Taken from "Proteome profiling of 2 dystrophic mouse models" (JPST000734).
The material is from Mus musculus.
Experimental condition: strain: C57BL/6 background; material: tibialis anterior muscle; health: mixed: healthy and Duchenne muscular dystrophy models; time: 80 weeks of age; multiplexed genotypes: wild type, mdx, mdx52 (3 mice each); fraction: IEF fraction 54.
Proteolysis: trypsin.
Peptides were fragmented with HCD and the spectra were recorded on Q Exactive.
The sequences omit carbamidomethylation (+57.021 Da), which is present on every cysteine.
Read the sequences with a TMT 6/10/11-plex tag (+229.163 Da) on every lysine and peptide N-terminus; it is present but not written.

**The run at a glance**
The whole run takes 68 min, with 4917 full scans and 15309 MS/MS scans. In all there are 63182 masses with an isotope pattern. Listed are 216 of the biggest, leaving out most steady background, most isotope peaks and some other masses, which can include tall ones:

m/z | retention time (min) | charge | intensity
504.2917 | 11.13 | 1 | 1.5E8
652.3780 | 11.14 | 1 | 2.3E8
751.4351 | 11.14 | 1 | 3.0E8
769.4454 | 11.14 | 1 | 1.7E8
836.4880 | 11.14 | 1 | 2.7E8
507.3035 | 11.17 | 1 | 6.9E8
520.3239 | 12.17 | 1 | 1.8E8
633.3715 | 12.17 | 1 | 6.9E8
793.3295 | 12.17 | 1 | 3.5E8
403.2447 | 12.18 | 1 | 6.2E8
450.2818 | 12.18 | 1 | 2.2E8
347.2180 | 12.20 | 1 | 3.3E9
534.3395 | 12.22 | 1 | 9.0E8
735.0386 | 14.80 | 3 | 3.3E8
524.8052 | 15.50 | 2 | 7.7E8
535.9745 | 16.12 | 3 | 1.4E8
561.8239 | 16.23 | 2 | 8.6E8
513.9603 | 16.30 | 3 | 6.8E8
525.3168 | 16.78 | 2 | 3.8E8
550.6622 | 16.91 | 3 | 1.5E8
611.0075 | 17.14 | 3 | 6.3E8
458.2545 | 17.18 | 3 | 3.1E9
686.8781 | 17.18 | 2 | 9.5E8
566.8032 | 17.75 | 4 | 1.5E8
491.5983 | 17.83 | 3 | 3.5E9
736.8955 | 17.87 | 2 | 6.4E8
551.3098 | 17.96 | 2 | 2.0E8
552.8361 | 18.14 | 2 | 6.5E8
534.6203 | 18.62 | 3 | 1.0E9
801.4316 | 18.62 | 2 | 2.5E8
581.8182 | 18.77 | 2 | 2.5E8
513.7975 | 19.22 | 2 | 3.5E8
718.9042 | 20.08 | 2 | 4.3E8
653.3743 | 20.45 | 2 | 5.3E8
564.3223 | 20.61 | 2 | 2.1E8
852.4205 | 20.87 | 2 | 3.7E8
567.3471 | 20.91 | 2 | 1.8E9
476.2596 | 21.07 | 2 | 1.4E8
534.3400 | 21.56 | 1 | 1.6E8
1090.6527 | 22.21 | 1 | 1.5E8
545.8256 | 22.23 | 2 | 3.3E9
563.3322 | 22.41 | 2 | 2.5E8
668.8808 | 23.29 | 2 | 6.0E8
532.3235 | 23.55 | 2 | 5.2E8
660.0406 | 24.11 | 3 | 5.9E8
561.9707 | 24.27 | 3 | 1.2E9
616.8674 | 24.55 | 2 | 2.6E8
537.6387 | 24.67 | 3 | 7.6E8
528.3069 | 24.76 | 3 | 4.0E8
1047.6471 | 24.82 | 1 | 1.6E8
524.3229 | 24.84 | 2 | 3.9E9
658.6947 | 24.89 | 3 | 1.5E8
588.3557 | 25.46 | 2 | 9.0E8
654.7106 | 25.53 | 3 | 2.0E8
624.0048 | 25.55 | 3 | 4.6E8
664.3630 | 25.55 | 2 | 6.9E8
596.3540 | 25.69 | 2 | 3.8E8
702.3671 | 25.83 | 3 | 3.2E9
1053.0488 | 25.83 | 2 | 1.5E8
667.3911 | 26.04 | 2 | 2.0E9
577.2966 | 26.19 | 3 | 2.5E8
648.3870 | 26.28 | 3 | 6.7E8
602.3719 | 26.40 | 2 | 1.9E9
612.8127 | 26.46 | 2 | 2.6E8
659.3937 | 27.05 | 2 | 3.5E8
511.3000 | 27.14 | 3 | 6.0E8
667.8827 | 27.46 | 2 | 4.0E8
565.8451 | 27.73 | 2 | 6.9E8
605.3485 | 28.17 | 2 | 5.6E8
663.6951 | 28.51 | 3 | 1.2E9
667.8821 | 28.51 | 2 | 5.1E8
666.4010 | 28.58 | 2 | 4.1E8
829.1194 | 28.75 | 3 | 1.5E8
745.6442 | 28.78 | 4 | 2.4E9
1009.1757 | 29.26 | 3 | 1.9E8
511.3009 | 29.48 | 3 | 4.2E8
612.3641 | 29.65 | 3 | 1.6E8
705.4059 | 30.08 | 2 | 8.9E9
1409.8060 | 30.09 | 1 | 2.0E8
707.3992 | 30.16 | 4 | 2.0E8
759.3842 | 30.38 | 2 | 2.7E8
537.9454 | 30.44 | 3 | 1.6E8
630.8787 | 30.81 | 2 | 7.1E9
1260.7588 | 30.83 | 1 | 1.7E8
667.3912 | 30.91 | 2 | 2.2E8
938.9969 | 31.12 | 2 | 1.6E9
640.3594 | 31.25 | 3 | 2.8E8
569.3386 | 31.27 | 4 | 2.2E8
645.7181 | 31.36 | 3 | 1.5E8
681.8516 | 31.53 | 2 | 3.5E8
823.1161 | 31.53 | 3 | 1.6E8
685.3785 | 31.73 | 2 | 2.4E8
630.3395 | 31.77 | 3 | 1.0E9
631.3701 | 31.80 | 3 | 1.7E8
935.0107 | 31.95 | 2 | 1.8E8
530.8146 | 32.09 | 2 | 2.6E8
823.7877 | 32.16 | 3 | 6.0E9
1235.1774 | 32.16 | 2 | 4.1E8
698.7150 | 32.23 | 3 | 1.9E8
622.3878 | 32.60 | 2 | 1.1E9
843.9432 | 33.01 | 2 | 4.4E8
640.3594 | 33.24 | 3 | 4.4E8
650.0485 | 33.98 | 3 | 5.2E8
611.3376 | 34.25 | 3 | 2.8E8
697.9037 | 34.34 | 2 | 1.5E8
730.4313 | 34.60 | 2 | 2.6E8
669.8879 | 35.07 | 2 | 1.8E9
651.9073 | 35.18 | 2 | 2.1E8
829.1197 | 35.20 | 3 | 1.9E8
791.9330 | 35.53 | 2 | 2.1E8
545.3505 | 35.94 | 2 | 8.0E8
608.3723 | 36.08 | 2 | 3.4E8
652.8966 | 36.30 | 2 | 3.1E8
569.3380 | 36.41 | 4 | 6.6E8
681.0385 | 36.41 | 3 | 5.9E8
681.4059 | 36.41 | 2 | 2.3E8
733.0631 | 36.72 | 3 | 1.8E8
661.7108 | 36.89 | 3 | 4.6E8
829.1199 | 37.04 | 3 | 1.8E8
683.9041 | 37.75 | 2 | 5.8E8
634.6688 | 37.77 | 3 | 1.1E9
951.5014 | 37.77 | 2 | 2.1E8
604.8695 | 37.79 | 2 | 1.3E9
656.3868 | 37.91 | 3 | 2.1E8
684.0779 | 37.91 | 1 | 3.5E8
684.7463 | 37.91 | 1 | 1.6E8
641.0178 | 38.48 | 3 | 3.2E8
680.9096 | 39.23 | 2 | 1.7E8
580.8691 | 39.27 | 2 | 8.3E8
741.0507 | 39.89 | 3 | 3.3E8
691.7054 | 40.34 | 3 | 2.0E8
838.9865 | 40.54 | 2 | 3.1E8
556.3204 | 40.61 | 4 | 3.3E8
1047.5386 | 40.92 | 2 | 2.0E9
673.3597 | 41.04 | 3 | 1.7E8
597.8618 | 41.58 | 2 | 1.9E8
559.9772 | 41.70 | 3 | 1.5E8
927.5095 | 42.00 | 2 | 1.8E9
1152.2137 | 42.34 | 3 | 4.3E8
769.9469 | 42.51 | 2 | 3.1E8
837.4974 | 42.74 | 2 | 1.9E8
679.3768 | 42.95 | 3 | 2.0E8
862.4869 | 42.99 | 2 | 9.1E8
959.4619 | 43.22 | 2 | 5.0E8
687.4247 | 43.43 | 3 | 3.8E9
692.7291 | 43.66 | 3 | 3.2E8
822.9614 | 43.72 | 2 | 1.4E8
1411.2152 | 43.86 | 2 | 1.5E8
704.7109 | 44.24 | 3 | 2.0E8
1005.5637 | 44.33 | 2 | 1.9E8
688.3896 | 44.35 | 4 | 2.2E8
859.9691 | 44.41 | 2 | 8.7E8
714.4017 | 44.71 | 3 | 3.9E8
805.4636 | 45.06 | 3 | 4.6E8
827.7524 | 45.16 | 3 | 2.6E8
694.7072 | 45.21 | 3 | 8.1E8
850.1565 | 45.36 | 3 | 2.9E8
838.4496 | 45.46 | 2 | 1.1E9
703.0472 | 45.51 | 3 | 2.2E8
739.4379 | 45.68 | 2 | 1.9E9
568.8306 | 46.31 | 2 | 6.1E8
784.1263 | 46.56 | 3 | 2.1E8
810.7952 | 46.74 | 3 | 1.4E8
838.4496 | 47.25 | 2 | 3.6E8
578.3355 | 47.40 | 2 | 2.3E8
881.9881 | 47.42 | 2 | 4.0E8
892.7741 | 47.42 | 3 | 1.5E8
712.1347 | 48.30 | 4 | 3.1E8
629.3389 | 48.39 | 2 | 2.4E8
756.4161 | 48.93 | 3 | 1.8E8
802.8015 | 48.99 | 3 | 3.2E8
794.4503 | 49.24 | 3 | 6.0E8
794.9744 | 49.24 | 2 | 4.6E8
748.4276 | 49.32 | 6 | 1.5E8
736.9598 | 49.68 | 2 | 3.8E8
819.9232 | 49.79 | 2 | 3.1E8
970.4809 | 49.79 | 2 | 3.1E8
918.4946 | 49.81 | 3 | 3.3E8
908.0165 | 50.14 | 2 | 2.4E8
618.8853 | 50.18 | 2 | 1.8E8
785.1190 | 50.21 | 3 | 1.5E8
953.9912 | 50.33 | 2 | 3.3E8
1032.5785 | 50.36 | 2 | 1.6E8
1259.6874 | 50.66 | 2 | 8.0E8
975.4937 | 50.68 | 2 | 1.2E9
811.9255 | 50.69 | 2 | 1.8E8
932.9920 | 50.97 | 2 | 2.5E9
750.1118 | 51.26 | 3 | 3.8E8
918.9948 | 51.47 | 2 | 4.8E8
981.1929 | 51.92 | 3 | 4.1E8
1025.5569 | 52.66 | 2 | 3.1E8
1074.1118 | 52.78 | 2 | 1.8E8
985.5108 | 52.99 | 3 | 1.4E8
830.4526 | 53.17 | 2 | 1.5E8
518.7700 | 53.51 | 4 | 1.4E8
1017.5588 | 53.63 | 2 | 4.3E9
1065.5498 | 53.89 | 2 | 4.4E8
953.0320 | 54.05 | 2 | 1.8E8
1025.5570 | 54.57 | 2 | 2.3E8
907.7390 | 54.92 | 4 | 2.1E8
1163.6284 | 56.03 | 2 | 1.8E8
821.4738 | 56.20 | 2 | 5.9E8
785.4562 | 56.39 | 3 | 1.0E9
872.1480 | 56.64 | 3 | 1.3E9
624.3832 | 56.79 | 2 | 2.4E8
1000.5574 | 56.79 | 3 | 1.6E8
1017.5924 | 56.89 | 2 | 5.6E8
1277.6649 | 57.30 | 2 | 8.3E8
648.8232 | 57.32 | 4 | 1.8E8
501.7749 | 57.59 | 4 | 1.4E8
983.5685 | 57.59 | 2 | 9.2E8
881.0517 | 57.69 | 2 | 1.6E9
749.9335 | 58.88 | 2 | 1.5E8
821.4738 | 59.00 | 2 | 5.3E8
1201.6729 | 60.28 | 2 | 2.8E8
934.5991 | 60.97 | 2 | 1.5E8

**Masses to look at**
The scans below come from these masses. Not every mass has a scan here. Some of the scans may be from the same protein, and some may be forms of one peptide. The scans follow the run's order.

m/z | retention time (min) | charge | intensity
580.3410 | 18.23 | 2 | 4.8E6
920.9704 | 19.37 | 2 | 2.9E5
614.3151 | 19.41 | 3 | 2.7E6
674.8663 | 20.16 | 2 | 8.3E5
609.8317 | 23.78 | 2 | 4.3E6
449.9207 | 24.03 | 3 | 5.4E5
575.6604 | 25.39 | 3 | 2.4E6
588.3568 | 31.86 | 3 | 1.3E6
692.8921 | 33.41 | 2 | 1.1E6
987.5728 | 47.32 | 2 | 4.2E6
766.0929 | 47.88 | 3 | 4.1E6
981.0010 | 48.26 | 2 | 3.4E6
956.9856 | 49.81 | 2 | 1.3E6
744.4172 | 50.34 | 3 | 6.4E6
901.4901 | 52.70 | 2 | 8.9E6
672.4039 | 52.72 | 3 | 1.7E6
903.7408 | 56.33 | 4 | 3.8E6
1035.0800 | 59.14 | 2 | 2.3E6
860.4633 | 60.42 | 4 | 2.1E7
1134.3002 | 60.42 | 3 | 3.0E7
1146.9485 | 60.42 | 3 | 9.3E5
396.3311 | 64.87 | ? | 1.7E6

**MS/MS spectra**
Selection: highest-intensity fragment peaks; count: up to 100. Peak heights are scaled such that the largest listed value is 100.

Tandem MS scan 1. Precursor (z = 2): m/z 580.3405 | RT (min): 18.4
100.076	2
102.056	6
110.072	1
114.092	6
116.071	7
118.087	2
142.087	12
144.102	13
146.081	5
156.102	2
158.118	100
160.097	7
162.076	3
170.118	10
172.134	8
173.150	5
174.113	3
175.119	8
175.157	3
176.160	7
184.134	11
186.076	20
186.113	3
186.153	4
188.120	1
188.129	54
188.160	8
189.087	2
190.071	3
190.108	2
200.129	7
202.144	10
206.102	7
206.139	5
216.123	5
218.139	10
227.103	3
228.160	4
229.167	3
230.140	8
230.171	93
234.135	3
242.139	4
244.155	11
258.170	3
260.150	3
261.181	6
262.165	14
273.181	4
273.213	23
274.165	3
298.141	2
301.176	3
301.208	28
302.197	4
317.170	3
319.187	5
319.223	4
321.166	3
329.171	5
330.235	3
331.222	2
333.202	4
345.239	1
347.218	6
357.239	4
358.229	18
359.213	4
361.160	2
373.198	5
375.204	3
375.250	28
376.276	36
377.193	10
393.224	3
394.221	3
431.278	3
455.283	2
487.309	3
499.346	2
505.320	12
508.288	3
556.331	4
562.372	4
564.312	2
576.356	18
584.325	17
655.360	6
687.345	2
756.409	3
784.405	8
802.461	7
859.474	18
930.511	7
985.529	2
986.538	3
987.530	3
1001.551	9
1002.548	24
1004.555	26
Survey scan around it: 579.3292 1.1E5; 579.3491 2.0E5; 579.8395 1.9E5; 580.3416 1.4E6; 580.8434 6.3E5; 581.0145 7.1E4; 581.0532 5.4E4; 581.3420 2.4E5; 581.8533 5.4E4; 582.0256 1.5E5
Ions assigned: 102.056 imm. E, 230.171 whole tag, 273.213 a1, 298.141 int. PEA, 301.208 b1, 330.235 a2, 358.229 b2, 376.276 y1, 455.283 b3, 487.309 y2-H2O, 505.320 y2, 556.331 a4, 576.356 y3, 584.325 b4, 655.360 b5, 756.409 a6, 784.405 b6, 859.474 y6
Candidate: AGPEAEK (confidence 99%)

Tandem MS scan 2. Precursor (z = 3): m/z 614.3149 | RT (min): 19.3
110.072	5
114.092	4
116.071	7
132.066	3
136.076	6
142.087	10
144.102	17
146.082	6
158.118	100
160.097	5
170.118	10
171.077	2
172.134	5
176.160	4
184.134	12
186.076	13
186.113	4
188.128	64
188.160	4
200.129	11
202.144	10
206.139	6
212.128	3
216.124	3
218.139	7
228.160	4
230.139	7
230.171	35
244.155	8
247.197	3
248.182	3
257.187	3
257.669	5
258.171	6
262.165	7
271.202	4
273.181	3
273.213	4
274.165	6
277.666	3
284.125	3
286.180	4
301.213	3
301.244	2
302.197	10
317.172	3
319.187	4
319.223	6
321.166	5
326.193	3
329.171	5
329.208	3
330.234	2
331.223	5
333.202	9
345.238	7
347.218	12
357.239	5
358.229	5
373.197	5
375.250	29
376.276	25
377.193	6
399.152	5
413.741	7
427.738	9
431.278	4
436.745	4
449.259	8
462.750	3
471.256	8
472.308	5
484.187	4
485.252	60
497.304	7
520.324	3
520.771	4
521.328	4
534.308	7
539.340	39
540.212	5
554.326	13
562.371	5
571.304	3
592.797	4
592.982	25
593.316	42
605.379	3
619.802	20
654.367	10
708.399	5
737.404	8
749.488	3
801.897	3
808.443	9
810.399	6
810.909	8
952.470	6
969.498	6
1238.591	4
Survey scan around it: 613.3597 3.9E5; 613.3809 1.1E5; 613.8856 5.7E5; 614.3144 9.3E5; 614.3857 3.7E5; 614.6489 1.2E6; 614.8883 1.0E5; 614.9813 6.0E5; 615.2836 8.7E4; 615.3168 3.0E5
Ions assigned: 136.076 imm. Y, 230.171 whole tag, 257.669 b2 2+, 277.666 b3-NH3 2+, 284.125 int. PGE, 286.180 b3 2+, 326.193 b4-NH3 2+, 330.234 a1, 358.229 b1, 376.276 y1, 399.152 int. PGED, 427.738 b6 2+, 485.252 b7 2+, 497.304 b2-NH3, 520.771 b8 2+, 521.328 y2-H2O, 539.340 y2, 554.326 b3-NH3, 592.982 parent-CH4SO 3+, 593.316 parent-CH4SO 3+ isotope, 654.367 y3, 708.399 b5-NH3, 737.404 y4-CH4SO, 808.443 y5-CH4SO, 952.470 b7-NH3, 969.498 b7, 1238.591 b10-CH4SO
Candidate: QRGPGEDAM[Oxidation]DYK (confidence 99%)

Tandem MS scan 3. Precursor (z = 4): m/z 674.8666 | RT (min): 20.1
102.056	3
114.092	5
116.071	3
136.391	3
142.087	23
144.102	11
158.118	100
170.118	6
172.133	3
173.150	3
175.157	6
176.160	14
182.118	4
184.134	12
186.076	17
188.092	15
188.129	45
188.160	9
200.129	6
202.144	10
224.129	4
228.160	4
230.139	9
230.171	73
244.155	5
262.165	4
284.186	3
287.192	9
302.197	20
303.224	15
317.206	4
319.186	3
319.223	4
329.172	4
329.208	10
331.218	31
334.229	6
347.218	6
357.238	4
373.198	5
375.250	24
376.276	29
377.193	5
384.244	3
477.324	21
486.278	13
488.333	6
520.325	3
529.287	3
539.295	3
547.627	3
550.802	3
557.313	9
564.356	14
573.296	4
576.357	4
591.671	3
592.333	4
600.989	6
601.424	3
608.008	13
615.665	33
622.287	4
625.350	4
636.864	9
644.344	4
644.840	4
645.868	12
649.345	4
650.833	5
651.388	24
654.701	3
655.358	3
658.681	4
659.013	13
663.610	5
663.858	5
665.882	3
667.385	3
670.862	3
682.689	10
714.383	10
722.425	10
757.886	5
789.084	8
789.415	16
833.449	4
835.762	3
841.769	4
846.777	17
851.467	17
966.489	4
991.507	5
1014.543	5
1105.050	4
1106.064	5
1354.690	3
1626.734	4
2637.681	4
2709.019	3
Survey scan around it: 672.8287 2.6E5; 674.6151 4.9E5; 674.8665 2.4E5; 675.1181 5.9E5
Ions assigned: 102.056 imm. E, 230.171 whole tag, 303.224 a1, 331.218 b1, 376.276 y1, 477.324 y2, 557.313 b3, 564.356 y3, 608.008 y12 3+, 615.665 b12 3+, 644.344 b4, 651.388 y4, 658.681 b13 3+, 659.013 b13 3+ isotope, 722.425 y5, 789.084 y17 3+, 789.415 y17 3+ isotope, 851.467 y6, 966.489 y7
Candidate: TPESTENRKEVDEASSTK picked at isotope +1 (confidence 98%)

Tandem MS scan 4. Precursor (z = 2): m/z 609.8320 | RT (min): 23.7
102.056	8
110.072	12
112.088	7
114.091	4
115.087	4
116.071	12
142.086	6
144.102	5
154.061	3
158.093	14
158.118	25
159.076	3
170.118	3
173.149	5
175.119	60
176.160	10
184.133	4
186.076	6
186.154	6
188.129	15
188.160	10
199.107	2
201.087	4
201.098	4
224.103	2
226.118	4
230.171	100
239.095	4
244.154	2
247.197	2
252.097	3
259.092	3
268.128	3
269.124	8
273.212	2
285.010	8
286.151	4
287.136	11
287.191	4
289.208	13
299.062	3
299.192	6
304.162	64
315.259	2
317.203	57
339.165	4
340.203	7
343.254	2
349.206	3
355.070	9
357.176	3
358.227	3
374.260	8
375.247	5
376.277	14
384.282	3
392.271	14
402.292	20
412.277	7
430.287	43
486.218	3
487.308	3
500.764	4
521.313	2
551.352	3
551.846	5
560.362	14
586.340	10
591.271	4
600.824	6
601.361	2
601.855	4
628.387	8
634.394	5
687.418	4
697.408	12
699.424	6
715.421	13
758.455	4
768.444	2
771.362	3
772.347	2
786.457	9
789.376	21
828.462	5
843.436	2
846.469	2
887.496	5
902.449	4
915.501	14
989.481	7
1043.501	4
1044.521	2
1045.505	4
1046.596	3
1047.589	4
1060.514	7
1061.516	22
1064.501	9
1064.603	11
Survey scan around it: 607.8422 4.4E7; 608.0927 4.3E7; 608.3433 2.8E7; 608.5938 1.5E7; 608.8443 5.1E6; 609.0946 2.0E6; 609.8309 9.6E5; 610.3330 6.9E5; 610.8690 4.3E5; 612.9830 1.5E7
Ions assigned: 102.056 imm. E, 112.088 imm. R-NH3, 158.093 y1-NH3, 159.076 int. SA, 175.119 y1, 199.107 int. PT, 201.087 int. AE, 230.171 whole tag, 259.092 int. EE, 286.151 y2-H2O, 287.136 y2-NH3, 289.208 a1, 304.162 y2, 317.203 b1, 357.176 int. PTSA, 402.292 a2, 412.277 b2-H2O, 430.287 b2, 486.218 int. PTSAE, 591.271 y5, 600.824 parent-H2O 2+, 628.387 b4, 697.408 b5-H2O, 715.421 b5, 768.444 b6-H2O, 771.362 y7-H2O, 772.347 y7-NH3, 786.457 b6, 789.376 y7, 915.501 b7
Candidate: SLPTSAEER (confidence 99%)

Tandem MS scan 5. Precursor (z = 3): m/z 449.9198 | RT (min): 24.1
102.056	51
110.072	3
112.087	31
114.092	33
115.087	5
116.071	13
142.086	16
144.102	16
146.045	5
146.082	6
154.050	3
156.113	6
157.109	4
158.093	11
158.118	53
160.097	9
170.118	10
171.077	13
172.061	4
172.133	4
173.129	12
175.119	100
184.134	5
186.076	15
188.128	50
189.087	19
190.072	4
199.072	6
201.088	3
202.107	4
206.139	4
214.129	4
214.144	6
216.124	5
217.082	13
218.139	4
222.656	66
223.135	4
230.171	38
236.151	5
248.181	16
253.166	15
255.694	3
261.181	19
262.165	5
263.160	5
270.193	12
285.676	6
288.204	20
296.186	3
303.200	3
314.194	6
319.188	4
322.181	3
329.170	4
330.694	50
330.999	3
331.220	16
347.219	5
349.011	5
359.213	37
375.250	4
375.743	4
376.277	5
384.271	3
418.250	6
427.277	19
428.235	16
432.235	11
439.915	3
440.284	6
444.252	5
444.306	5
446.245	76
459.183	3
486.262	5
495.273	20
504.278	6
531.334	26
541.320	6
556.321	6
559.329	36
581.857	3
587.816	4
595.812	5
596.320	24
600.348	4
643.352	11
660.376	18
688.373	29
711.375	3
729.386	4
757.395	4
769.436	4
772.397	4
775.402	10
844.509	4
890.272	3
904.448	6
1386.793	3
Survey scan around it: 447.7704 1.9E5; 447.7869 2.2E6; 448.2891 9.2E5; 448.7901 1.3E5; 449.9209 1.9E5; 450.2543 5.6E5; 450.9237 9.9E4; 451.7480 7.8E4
Ions assigned: 102.056 imm. E, 112.087 imm. R-NH3, 157.109 y1-H2O, 158.093 y1-NH3, 175.119 y1, 189.087 int. ES-CO, 199.072 int. ES-H2O, 214.144 y3-NH3 2+, 217.082 int. ES, 222.656 y3 2+, 230.171 whole tag, 270.193 int. IR, 314.194 y2-NH3, 322.181 y5-NH3 2+, 330.694 y5 2+, 331.220 y2, 359.213 b1, 418.250 a2, 427.277 y3-NH3, 428.235 b2-H2O, 444.306 y3, 446.245 b2, 486.262 y8-H2O 2+, 495.273 y8 2+, 531.334 a3, 541.320 b3-H2O, 556.321 y4-NH3, 559.329 b3, 643.352 y5-NH3, 660.376 y5, 688.373 b4, 757.395 b5-H2O, 772.397 y6-NH3, 775.402 b5, 904.448 b6
Candidate: ESIESEIRR (confidence 99%)

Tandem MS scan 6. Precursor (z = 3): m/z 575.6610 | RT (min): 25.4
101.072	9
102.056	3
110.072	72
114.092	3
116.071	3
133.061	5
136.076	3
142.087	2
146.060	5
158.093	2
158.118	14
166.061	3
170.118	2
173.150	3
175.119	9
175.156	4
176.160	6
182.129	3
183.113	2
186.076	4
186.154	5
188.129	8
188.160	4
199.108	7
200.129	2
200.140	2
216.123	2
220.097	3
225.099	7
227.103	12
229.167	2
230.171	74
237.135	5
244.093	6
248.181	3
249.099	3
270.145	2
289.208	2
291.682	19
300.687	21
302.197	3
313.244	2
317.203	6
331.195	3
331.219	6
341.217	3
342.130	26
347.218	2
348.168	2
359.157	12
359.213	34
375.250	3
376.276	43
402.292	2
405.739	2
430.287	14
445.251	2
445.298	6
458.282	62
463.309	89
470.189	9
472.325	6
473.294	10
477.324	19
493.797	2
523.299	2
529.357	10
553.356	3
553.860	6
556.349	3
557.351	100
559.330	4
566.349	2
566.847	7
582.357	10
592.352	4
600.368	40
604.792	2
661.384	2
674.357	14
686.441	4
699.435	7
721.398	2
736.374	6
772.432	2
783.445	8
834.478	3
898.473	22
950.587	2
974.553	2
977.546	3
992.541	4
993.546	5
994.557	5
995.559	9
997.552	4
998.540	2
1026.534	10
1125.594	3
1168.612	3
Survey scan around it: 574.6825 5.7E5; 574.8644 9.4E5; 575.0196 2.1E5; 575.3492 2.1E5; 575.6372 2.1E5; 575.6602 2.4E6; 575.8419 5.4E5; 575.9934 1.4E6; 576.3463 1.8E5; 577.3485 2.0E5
Ions assigned: 101.072 imm. Q, 102.056 imm. E, 110.072 imm. H, 199.108 int. PE-CO, 225.099 int. HS, 227.103 int. PE, 230.171 whole tag, 237.135 int. VH, 244.093 int. DQ, 291.682 y3-H2O 2+, 300.687 y3 2+, 331.219 a1, 341.217 y4-H2O 2+, 342.130 int. PED, 359.213 b1, 376.276 y1, 405.739 y5-NH3 2+, 430.287 a2, 445.298 y2-H2O, 458.282 b2, 463.309 y2, 470.189 int. PEDQ, 529.357 a3, 557.351 b3, 582.357 y3-H2O, 600.368 y3, 699.435 y4, 783.445 b5, 898.473 b6, 998.540 a7, 1026.534 b7, 1125.594 b8, 1168.612 y8
Candidate: EVVPEDQVHSK (confidence 99%)

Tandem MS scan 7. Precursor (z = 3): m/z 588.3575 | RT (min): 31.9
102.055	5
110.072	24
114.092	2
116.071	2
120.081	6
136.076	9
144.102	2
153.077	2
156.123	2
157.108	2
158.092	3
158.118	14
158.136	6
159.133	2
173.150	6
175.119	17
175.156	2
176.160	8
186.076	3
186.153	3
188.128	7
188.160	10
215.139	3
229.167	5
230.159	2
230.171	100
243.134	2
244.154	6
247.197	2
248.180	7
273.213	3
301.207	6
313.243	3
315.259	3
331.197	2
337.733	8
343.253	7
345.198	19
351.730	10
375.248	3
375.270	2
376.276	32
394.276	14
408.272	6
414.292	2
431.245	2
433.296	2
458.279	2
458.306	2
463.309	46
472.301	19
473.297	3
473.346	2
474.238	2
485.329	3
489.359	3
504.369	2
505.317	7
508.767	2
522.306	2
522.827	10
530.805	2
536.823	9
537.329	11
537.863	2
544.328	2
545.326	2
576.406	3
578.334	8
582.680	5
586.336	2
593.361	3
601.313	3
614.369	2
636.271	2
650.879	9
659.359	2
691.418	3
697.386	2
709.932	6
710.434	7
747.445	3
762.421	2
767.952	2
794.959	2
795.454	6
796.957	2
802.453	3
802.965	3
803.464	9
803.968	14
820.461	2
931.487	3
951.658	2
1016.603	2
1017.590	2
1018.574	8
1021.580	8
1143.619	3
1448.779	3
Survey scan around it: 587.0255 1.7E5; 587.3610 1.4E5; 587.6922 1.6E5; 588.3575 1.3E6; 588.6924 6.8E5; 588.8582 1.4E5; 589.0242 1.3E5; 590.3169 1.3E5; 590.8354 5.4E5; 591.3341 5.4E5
Ions assigned: 102.055 imm. E, 230.171 whole tag, 345.198 b1, 351.730 b2 2+, 376.276 y1, 408.272 b3 2+, 463.309 y2, 472.301 b4 2+, 536.823 b5 2+, 537.329 b5 2+ isotope, 578.334 y3, 582.680 parent-NH3 3+, 593.361 b6 2+, 650.879 b7 2+, 691.418 y4, 709.932 y8 2+, 710.434 y8 2+ isotope, 802.453 y5-H2O, 820.461 y5, 931.487 y6-NH3
Candidate: DKIQEIN[Deamidated]SK (confidence 99%)

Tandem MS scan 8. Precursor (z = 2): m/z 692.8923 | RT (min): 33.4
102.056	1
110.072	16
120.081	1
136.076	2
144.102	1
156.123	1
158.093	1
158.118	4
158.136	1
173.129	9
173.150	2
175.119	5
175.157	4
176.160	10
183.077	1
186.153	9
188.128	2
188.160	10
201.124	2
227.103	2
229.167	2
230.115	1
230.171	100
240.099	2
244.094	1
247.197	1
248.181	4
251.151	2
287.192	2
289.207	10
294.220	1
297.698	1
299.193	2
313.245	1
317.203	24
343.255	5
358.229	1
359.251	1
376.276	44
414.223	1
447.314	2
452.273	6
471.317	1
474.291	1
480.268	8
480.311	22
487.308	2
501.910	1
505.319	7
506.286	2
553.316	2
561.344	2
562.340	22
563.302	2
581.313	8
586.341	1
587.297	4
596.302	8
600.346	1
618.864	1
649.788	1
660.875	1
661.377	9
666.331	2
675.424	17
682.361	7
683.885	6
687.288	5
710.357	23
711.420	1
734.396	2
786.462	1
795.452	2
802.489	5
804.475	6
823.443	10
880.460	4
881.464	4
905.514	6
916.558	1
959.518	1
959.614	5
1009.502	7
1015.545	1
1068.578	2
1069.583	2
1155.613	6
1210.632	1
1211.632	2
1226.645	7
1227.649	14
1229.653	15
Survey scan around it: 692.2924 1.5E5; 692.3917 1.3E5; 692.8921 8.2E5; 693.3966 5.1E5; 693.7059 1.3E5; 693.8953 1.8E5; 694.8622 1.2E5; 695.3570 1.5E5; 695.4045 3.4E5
Ions assigned: 102.056 imm. E, 136.076 imm. Y, 230.171 whole tag, 289.207 a1, 317.203 b1, 359.251 y1-NH3, 376.276 y1, 452.273 a2, 480.268 b2, 487.308 y2-H2O, 505.319 y2, 553.316 a3, 562.340 y3, 563.302 b3-H2O, 581.313 b3, 675.424 y4, 682.361 a4, 683.885 parent-H2O 2+, 710.357 b4, 786.462 y5-H2O, 823.443 b5, 880.460 b6, 881.464 b6 isotope, 905.514 y6, 1009.502 b7, 1068.578 y7, 1069.583 y7 isotope
Candidate: SYTELGEK (confidence 99%)

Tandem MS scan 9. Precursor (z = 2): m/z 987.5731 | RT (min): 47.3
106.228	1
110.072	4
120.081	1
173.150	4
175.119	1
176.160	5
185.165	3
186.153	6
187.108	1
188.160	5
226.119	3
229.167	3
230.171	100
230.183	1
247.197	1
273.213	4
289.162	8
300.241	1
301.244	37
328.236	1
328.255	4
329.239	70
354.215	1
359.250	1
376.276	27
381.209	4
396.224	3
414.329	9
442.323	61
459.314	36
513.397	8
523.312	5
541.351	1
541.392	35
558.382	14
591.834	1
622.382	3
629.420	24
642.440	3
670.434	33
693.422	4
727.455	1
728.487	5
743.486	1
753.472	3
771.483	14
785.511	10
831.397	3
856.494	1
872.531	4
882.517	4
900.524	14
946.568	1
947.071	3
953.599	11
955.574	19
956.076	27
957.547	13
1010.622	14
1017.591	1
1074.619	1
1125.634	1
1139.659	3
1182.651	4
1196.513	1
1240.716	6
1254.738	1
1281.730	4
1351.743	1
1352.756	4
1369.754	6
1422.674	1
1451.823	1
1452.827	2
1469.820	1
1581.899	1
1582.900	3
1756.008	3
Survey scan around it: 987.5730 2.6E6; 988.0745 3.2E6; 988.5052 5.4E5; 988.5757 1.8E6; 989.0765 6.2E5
Ions assigned: 226.119 int. GPA, 230.171 whole tag, 301.244 a1, 329.239 b1, 359.250 y1-NH3, 376.276 y1, 396.224 int. PAGVA, 414.329 a2, 442.323 b2, 459.314 y2-CH4SO, 513.397 a3, 523.312 y2, 541.392 b3, 558.382 y3-CH4SO, 622.382 y3, 629.420 y4-CH4SO, 642.440 a4, 670.434 b4, 693.422 y4, 728.487 y5-CH4SO, 743.486 a5, 753.472 b5-H2O, 771.483 b5, 785.511 y6-CH4SO, 872.531 a6, 882.517 b6-H2O, 900.524 b6, 953.599 y8-CH4SO, 955.574 parent-CH4SO 2+, 956.076 parent-CH4SO 2+ isotope, 957.547 b7, 1010.622 y9-CH4SO, 1017.591 y8, 1074.619 y9, 1125.634 b9, 1139.659 y10-CH4SO, 1182.651 b10, 1240.716 y11-CH4SO, 1281.730 b11, 1352.756 b12, 1369.754 y12-CH4SO, 1451.823 b13, 1581.899 y14-CH4SO
Candidate: VLVETEGPAGVAVM[Oxidation]K (confidence 99%)

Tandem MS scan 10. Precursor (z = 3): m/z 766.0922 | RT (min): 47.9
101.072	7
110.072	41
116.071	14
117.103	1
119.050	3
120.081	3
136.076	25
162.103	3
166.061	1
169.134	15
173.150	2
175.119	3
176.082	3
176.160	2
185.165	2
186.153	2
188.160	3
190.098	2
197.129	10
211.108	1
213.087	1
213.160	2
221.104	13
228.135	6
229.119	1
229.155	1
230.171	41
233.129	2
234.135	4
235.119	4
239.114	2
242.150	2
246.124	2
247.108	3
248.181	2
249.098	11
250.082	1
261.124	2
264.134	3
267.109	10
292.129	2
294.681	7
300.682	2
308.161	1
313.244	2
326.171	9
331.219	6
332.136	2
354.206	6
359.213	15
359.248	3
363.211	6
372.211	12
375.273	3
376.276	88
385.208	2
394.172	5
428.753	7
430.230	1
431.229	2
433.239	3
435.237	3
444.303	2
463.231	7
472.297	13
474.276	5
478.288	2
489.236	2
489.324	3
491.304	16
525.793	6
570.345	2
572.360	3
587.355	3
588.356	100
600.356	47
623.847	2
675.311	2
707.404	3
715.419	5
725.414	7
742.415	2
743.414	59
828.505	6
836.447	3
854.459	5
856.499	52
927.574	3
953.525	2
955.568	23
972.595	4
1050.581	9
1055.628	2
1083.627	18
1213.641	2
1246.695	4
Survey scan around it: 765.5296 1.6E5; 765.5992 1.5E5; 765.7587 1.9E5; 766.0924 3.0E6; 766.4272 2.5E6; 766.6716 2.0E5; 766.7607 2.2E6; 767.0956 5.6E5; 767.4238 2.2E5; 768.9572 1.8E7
Ions assigned: 101.072 imm. Q, 110.072 imm. H, 136.076 imm. Y, 169.134 int. PV-CO, 185.165 int. LV-CO, 197.129 int. PV, 211.108 int. VE-H2O, 213.087 int. PD, 213.160 int. LV, 228.135 int. VQ, 229.119 int. VE, 230.171 whole tag, 233.129 int. YP-CO, 235.119 int. HP, 239.114 int. EH-CO, 242.150 int. LQ, 249.098 int. EH-H2O, 261.124 int. YP, 264.134 int. QY-CO, 267.109 int. EH, 292.129 int. QY, 294.681 y3 2+, 308.161 int. PVE-H2O, 326.171 int. PVE, 331.219 a1, 354.206 y4-H2O 2+, 359.213 b1, 359.248 y1-NH3, 363.211 y4 2+, 376.276 y1, 385.208 int. LQE[Methyl], 444.303 a2, 463.231 int. PVEH, 472.297 b2, 474.276 y2-NH3, 489.236 int. YPVE, 491.304 y2, 525.793 y7 2+, 570.345 y3-H2O, 572.360 a3, 588.356 y3, 600.356 b3, 675.311 int. PVEHPD, 707.404 y4-H2O, 715.419 a4, 725.414 y4, 743.414 b4, 828.505 a5, 836.447 y5-H2O, 854.459 y5, 856.499 b5, 927.574 a6, 953.525 y6, 955.568 b6, 1050.581 y7, 1055.628 a7, 1083.627 b7, 1213.641 y8, 1246.695 b8
Candidate: ELQE[Methyl]LVQYPVEHPDK (confidence 90%)

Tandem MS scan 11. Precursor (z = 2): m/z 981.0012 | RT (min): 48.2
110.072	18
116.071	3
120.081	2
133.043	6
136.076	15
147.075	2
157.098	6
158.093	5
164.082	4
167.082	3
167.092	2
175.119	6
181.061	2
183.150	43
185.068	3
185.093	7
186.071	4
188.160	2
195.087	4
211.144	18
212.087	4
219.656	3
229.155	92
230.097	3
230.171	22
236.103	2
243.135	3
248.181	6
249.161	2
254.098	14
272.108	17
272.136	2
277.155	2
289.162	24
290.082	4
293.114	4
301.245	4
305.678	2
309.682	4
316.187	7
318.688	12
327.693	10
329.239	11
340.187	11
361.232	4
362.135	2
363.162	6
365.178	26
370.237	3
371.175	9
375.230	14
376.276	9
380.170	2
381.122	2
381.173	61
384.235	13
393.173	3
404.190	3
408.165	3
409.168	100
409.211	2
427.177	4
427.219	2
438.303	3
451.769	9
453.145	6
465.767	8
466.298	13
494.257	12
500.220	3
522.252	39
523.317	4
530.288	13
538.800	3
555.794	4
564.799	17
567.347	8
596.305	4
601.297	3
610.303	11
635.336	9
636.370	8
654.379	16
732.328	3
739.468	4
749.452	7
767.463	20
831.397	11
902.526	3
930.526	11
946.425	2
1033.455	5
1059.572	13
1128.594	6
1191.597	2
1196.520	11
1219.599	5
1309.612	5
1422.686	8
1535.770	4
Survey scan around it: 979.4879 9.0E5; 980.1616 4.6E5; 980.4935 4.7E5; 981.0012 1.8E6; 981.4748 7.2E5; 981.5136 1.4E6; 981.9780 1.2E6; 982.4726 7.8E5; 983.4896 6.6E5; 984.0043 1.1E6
Ions assigned: 110.072 imm. H, 133.043 imm. C(cam), 136.076 imm. Y, 211.144 y2-H2O, 229.155 y2, 230.171 whole tag, 301.245 a1, 316.187 y3, 329.239 b1, 340.187 int. PIE, 371.175 int. CPI, 427.219 int. PIES, 438.303 a2, 453.145 int. YEC, 466.298 b2, 500.220 int. ECPI, 530.288 b7 2+, 567.347 b3, 601.297 b8-H2O 2+, 610.303 b8 2+, 636.370 b4-H2O, 654.379 b4, 739.468 a5, 749.452 b5-H2O, 767.463 b5, 902.526 a6, 930.526 b6, 1059.572 b7, 1191.597 a8, 1219.599 b8
Candidate: VHTSLYECPIESSPL (confidence 99%)

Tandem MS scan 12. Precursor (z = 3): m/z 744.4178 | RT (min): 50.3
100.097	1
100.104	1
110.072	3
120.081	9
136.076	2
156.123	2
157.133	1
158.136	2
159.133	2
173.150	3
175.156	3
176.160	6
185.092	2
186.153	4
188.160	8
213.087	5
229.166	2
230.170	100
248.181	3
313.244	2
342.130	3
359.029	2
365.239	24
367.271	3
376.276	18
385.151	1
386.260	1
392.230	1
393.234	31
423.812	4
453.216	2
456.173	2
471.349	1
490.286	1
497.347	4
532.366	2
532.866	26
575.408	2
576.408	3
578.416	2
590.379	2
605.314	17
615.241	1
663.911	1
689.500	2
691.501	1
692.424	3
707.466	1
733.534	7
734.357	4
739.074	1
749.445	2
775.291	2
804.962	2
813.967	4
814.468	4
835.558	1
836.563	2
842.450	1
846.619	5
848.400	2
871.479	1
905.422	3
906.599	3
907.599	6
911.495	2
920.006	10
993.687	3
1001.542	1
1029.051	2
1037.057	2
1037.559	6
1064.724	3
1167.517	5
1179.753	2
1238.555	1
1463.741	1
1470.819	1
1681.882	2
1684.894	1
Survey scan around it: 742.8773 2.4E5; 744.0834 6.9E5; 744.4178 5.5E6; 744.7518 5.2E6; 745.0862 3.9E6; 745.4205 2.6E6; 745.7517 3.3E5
Ions assigned: 120.081 imm. F, 136.076 imm. Y, 185.092 int. PD-CO, 213.087 int. PD, 230.170 whole tag, 342.130 int. PDE, 365.239 a1, 367.271 y2 2+, 376.276 y1, 393.234 b1, 423.812 y3 2+, 456.173 int. PDEN, 471.349 int. LK, 490.286 b2, 497.347 y4 2+, 532.866 y5 2+, 590.379 y6 2+, 605.314 b3, 663.911 y7 2+, 692.424 y8 2+, 733.534 y2, 734.357 b4, 749.445 y9 2+, 804.962 y10-H2O 2+, 813.967 y10 2+, 814.468 y10 2+ isotope, 846.619 y3, 848.400 b5, 871.479 y11 2+, 905.422 b6, 911.495 y12-NH3 2+, 920.006 y12 2+, 993.687 y4, 1064.724 y5, 1167.517 b8, 1179.753 y6, 1238.555 b9
Candidate: YPDENGFDAFLKK (confidence 99%)

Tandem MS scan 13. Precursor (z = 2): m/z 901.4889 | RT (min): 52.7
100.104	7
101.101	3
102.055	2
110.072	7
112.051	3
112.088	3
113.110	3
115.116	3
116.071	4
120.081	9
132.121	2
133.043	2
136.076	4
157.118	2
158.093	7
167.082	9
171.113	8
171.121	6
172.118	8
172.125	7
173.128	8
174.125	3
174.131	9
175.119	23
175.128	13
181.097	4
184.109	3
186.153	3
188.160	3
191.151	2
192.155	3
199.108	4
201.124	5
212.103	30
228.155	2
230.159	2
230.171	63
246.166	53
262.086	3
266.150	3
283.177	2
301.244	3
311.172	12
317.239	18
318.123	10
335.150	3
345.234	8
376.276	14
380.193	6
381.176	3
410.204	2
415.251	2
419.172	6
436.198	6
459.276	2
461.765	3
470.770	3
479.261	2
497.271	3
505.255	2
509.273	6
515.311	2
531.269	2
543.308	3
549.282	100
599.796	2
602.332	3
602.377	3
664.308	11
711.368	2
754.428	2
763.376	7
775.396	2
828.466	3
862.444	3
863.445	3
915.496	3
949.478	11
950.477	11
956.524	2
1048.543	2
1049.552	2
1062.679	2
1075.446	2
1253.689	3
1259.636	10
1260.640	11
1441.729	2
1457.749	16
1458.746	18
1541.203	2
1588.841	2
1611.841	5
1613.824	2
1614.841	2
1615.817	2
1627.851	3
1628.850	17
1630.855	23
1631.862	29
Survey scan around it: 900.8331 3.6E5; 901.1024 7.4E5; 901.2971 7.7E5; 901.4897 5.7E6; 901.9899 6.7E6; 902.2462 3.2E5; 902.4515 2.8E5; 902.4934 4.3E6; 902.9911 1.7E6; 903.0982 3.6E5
Ions assigned: no ion series assigned
Candidate: not identified

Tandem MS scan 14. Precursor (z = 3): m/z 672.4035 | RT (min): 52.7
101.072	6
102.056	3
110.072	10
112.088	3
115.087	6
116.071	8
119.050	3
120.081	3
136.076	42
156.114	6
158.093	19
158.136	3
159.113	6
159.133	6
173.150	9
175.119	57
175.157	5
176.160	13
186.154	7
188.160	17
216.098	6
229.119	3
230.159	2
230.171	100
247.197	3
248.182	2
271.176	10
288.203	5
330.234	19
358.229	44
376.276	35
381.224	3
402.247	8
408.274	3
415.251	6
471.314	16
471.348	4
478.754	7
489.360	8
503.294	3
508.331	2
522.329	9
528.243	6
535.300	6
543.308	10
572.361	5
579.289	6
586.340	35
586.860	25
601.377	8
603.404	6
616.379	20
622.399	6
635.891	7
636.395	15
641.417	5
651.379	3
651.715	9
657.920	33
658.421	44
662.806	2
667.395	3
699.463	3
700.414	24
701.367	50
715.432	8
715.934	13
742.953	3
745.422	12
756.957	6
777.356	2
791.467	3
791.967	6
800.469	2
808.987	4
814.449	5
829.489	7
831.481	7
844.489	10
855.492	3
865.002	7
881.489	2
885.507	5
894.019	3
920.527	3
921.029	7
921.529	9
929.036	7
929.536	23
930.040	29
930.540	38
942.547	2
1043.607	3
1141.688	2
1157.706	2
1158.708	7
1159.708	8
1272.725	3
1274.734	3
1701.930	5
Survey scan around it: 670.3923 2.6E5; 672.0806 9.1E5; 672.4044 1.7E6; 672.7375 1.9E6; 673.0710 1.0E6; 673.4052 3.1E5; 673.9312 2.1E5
Ions assigned: 101.072 imm. Q, 102.056 imm. E, 112.088 imm. R-NH3, 158.093 y1-NH3, 175.119 y1, 230.171 whole tag, 271.176 y2-NH3, 288.203 y2, 330.234 a1, 358.229 b1, 471.314 b2, 503.294 y4, 586.340 b3, 601.377 y8 2+, 616.379 y5, 635.891 b7 2+, 657.920 y9 2+, 658.421 y9 2+ isotope, 699.463 int. LKVE, 700.414 b8 2+, 701.367 b4, 715.432 y10 2+, 715.934 y10 2+ isotope, 745.422 y6, 756.957 b9 2+, 791.467 b10-H2O 2+, 791.967 b10-H2O 2+ isotope, 800.469 b10 2+, 814.449 b5, 829.489 y12 2+, 844.489 y7, 855.492 b11-H2O 2+
Candidate: QLDDLKVELSQLR (confidence 99%)

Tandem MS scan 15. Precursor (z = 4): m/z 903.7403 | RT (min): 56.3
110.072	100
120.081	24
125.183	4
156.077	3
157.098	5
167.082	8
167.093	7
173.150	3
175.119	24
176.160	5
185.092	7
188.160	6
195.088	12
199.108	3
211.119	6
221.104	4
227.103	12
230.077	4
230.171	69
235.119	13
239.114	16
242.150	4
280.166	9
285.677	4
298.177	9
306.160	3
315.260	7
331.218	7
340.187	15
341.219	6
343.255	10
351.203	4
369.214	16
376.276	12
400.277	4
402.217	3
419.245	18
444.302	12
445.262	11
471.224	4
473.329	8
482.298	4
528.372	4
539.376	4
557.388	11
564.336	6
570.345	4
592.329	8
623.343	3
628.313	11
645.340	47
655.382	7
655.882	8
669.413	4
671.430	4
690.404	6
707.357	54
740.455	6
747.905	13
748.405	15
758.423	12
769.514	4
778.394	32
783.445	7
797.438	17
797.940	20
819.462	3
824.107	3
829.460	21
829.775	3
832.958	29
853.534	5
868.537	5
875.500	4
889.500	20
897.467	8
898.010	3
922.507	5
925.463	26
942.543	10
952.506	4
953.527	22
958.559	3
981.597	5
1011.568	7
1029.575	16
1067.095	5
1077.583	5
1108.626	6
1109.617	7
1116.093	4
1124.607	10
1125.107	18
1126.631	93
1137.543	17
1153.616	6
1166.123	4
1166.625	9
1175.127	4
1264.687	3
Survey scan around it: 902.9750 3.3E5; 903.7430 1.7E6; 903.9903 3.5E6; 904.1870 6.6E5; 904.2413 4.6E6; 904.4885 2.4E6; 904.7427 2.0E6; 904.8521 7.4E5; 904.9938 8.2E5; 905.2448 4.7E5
Ions assigned: 110.072 imm. H, 120.081 imm. F, 157.098 int. PS-CO, 167.082 int. PS-H2O, 175.119 y1, 185.092 int. PS, 199.108 int. PE-CO, 211.119 int. TH-CO, 221.104 int. TH-H2O, 227.103 int. PE, 230.077 int. ND, 230.171 whole tag, 235.119 int. HP, 239.114 int. TH, 242.150 int. IQ, 280.166 int. PSL-H2O, 298.177 int. PSL, 306.160 y2, 331.218 b1, 340.187 int. IPE, 369.214 int. PSLA, 402.217 y3-NH3, 419.245 y3, 445.262 b2, 471.224 int. QLND, 482.298 int. PSLAI, 528.372 int. KVA, 564.336 a3, 570.345 int. PDK, 592.329 b3, 623.343 y11-H2O 2+, 628.313 y5-NH3, 645.340 y5, 669.413 int. PDKV, 707.357 b4, 740.455 int. PDKVA, 747.905 b9 2+, 748.405 b9 2+ isotope, 758.423 y6, 778.394 b5, 797.438 b10 2+, 797.940 b10 2+ isotope, 829.460 y7, 832.958 b11 2+, 853.534 int. PDKVAI, 889.500 b12 2+, 897.467 a6, 925.463 b6, 942.543 y8, 953.527 b13 2+, 1011.568 y9-H2O, 1029.575 y9, 1067.095 b15 2+, 1108.626 y10-H2O, 1116.093 b16-NH3 2+, 1124.607 b16 2+, 1125.107 b16 2+ isotope, 1126.631 y10, 1137.543 b8, 1166.123 b17-H2O 2+, 1166.625 b17-NH3 2+, 1175.127 b17 2+
Candidate: TNFDAFPDKVAIQLNDTHPSLAIPELMR (confidence 99%)

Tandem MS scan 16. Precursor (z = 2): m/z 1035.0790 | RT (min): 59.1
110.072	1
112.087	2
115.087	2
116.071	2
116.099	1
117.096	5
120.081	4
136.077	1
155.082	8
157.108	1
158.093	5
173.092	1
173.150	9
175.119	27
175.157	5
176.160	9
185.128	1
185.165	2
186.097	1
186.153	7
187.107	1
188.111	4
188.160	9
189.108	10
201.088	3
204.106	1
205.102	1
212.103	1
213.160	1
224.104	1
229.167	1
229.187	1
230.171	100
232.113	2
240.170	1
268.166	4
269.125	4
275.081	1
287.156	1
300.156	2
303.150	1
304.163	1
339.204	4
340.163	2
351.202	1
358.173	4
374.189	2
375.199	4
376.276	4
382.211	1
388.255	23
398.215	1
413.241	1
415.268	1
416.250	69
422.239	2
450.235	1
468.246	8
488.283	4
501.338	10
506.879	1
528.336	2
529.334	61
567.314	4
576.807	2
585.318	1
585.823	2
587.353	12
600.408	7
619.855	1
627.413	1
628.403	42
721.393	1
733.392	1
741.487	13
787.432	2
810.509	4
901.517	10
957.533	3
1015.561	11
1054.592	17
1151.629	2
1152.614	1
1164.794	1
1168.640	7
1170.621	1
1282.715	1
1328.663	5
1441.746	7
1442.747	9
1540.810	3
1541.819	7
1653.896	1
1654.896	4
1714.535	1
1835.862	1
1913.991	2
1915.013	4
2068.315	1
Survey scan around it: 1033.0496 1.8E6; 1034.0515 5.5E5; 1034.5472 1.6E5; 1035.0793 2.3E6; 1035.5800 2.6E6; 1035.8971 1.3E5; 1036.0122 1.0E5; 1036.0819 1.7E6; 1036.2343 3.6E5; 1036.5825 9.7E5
Ions assigned: 112.087 imm. R-NH3, 155.082 int. PG, 157.108 y1-H2O, 158.093 y1-NH3, 173.092 int. AE-CO, 175.119 y1, 185.128 int. LA, 185.165 int. LV-CO, 201.088 int. AE, 212.103 int. NP, 213.160 int. LV, 230.171 whole tag, 268.166 int. PGL, 269.125 int. NPG, 275.081 int. CN, 300.156 int. AEV, 304.163 y2, 339.204 int. PGLA, 358.173 y3-NH3, 375.199 y3, 382.211 int. NPGL, 388.255 a1, 413.241 int. LAEV, 416.250 b1, 468.246 int. PGLAE, 488.283 y4, 501.338 a2, 529.334 b2, 567.314 int. PGLAEV, 587.353 y5, 600.408 a3, 628.403 b3, 741.487 b4, 787.432 y7, 901.517 b5, 957.533 y9, 1015.561 b6, 1054.592 y10, 1151.629 b8-H2O, 1152.614 b8-NH3, 1168.640 y11, 1282.715 b9, 1328.663 y12, 1441.746 y13, 1442.747 y13 isotope, 1540.810 y14, 1653.896 y15
Candidate: WLVLCNPGLAEVIAER (confidence 99%)

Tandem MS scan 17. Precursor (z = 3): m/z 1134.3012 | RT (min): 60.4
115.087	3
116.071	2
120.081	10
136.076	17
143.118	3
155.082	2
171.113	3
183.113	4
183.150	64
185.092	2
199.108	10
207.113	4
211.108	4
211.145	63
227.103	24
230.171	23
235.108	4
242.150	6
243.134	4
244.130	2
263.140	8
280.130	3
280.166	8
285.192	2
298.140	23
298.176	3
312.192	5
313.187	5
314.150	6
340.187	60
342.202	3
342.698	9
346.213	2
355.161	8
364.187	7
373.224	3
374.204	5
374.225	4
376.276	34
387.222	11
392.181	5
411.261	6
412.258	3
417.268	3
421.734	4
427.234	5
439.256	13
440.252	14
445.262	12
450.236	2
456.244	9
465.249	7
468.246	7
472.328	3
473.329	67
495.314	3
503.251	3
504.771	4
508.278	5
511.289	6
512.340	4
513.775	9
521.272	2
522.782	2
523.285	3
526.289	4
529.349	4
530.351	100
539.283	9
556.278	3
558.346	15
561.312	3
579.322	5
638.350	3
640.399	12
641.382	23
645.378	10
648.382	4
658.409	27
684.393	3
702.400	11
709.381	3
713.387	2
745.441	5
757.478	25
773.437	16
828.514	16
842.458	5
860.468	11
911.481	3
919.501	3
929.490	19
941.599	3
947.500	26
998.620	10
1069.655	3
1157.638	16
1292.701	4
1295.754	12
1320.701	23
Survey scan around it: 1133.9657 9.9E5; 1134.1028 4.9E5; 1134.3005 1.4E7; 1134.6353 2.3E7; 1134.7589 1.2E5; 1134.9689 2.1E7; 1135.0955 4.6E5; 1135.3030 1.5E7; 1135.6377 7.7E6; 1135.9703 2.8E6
Ions assigned: 120.081 imm. F, 136.076 imm. Y, 143.118 int. GL-CO, 155.082 int. GP, 171.113 int. GL, 183.150 int. PL-CO, 185.092 int. SP, 199.108 int. PE-CO, 207.113 int. SF-CO, 211.145 int. PL, 227.103 int. PE, 230.171 whole tag, 235.108 int. SF, 242.150 int. AGL, 243.134 int. LE, 280.130 int. PEA-H2O, 280.166 int. SPL-H2O, 298.140 int. PEA, 298.176 int. SPL, 313.187 int. AGLA, 340.187 int. PLE, 342.202 int. LEV, 355.161 int. PEAG, 374.225 b2, 376.276 y1, 412.258 int. LAVQ, 417.268 a3, 439.256 int. PLEV, 445.262 b3, 468.246 int. PEAGL, 473.329 y2, 503.251 int. YPLE, 512.340 y3-H2O, 526.289 int. PLEVS, 530.351 y3, 539.283 int. PEAGLA, 558.346 b4, 640.399 y4-H2O, 641.382 y4-NH3, 645.378 b5, 648.382 y11 2+, 658.409 y4, 684.393 b6-H2O, 702.400 b6, 713.387 int. PLYPLE, 745.441 a7, 757.478 y5, 773.437 b7, 828.514 y6, 842.458 b8-H2O, 860.468 b8, 919.501 a9, 929.490 b9-H2O, 941.599 y7, 947.500 b9, 998.620 y8, 1069.655 y9, 1157.638 b11, 1292.701 a12, 1295.754 y11, 1320.701 b12
Candidate: GSALSGASSPLYPLEVSFLPEAGLAVQGPK (confidence 99%)

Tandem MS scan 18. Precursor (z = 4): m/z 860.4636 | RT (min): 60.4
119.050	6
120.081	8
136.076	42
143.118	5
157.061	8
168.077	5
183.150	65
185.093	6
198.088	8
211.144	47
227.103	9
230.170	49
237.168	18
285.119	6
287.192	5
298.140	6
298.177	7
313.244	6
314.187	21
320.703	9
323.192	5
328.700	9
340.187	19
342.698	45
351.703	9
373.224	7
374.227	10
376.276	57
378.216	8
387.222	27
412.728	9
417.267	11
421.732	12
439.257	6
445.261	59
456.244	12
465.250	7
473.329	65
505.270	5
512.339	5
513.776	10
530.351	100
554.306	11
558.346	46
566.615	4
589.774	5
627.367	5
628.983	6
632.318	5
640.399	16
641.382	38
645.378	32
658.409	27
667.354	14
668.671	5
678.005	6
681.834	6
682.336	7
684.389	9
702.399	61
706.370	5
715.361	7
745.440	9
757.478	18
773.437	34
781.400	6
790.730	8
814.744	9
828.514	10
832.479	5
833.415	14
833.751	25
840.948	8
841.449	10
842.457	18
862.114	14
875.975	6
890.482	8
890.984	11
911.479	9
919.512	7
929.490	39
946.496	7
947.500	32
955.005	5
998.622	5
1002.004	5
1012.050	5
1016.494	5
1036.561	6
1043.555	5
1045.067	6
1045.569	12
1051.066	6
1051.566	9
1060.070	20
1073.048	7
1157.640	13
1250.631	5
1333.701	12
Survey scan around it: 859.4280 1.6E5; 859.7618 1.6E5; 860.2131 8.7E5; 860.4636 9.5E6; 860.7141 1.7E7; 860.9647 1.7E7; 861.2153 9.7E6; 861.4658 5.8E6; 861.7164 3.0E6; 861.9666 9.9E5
Relative to scan 17, the neutral mass is about 37.94 Da heavier. The peaks in common include that scan's b11, y1, y2, y3, y4, y5, y6 and y8. Shifted by that mass, divided by the ion's charge: scan 17's y11 to 1333.701, y11 2+ to 667.354.
Ions assigned: 120.081 imm. F, 136.076 imm. Y, 183.150 int. PL-CO, 185.093 int. SP, 211.144 int. PL, 230.170 whole tag, 237.168 y2 2+, 287.192 b1, 298.177 int. SPL, 340.187 int. PLE, 374.227 b2, 376.276 y1, 417.267 a3, 439.257 int. PLEV, 445.261 b3, 473.329 y2, 512.339 y3-H2O, 530.351 y3, 558.346 b4, 627.367 b5-H2O, 640.399 y4-H2O, 641.382 y4-NH3, 645.378 b5, 658.409 y4, 667.354 y11 2+, 684.389 b6-H2O, 702.399 b6, 745.440 a7, 757.478 y5, 773.437 b7, 828.514 y6, 840.948 y14 2+, 841.449 y14 2+ isotope, 842.457 b8-H2O, 890.482 y15 2+, 890.984 y15 2+ isotope, 919.512 a9, 929.490 b9-H2O, 946.496 y16-NH3 2+, 947.500 b9, 955.005 y16 2+, 998.622 y8, 1051.066 y18-H2O 2+, 1051.566 y18-NH3 2+, 1060.070 y18 2+, 1157.640 b11, 1333.701 y11
Candidate: GSALSGASSPLYPLEVSFLPEAGLAVQGPK + a calcium ion in place of two protons (+37.947 Da) (site open) (confidence 90%)

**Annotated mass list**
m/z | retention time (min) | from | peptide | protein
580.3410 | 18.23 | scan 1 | AGPEAEK | Speg
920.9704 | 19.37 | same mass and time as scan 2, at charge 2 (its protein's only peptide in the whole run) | QRGPGEDAM[Oxidation]DYK | Akt2 (rests on one peptide)
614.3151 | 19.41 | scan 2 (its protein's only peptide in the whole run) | QRGPGEDAM[Oxidation]DYK | Akt2 (rests on one peptide)
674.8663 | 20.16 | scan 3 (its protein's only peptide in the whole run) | TPESTENRKEVDEASSTK picked at isotope +1 | Prrc2c (rests on one peptide)
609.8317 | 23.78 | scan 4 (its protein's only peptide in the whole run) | SLPTSAEER | Prrc2c (rests on one peptide)
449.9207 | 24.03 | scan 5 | ESIESEIRR | Vcp
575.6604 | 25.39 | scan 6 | EVVPEDQVHSK | Eci1
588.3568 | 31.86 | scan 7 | DKIQEIN[Deamidated]SK | Lama4
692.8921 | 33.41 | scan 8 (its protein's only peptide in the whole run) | SYTELGEK | Zfyve26 (rests on one peptide)
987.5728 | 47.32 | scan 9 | VLVETEGPAGVAVM[Oxidation]K | Eci1
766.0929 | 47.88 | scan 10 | ELQE[Methyl]LVQYPVEHPDK | Vcp
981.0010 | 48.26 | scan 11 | VHTSLYECPIESSPL | Lama4
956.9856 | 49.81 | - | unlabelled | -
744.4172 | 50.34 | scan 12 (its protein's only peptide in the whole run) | YPDENGFDAFLKK | Nrdc (rests on one peptide)
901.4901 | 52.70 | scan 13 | unlabelled | -
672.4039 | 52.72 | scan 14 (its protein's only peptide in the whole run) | QLDDLKVELSQLR | Rpl35 (rests on one peptide)
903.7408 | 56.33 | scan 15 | TNFDAFPDKVAIQLNDTHPSLAIPELMR | Pygm
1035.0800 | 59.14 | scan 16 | WLVLCNPGLAEVIAER | Pygm
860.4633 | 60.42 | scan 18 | GSALSGASSPLYPLEVSFLPEAGLAVQGPK, carrying a calcium ion in place of two protons (+37.947 Da) at an undetermined site | Naca
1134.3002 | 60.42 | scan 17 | GSALSGASSPLYPLEVSFLPEAGLAVQGPK | Naca
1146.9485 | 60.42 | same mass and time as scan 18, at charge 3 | GSALSGASSPLYPLEVSFLPEAGLAVQGPK with a calcium ion in place of two protons (+37.947 Da); the site is not settled | Naca
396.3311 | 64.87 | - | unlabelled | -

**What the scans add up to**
- Scans 3 and 4: 2 peptides of Protein PRRC2C (Prrc2c, Q3TLH4). These scans cover residues 358-375 and 878-886 of its 2846 residues.
- Scans 5 and 10: 2 peptides of Transitional endoplasmic reticulum ATPase (Vcp, Q01853). These scans cover residues 488-502 and 701-709 of its 806 residues.
- Scans 6 and 9: 2 peptides of Enoyl-CoA delta isomerase 1, mitochondrial (Eci1, P42125). These scans cover residues 34-48 and 212-222 of its 289 residues.
- Scans 7 and 11: 2 peptides of Laminin subunit alpha-4 (Lama4, P97927). These scans cover residues 386-394 and 1390-1404 of its 1816 residues.
- Scans 15 and 16: 2 peptides of Glycogen phosphorylase, muscle form (Pygm, Q9WUB3). These scans cover residues 325-352 and 492-507 of its 842 residues.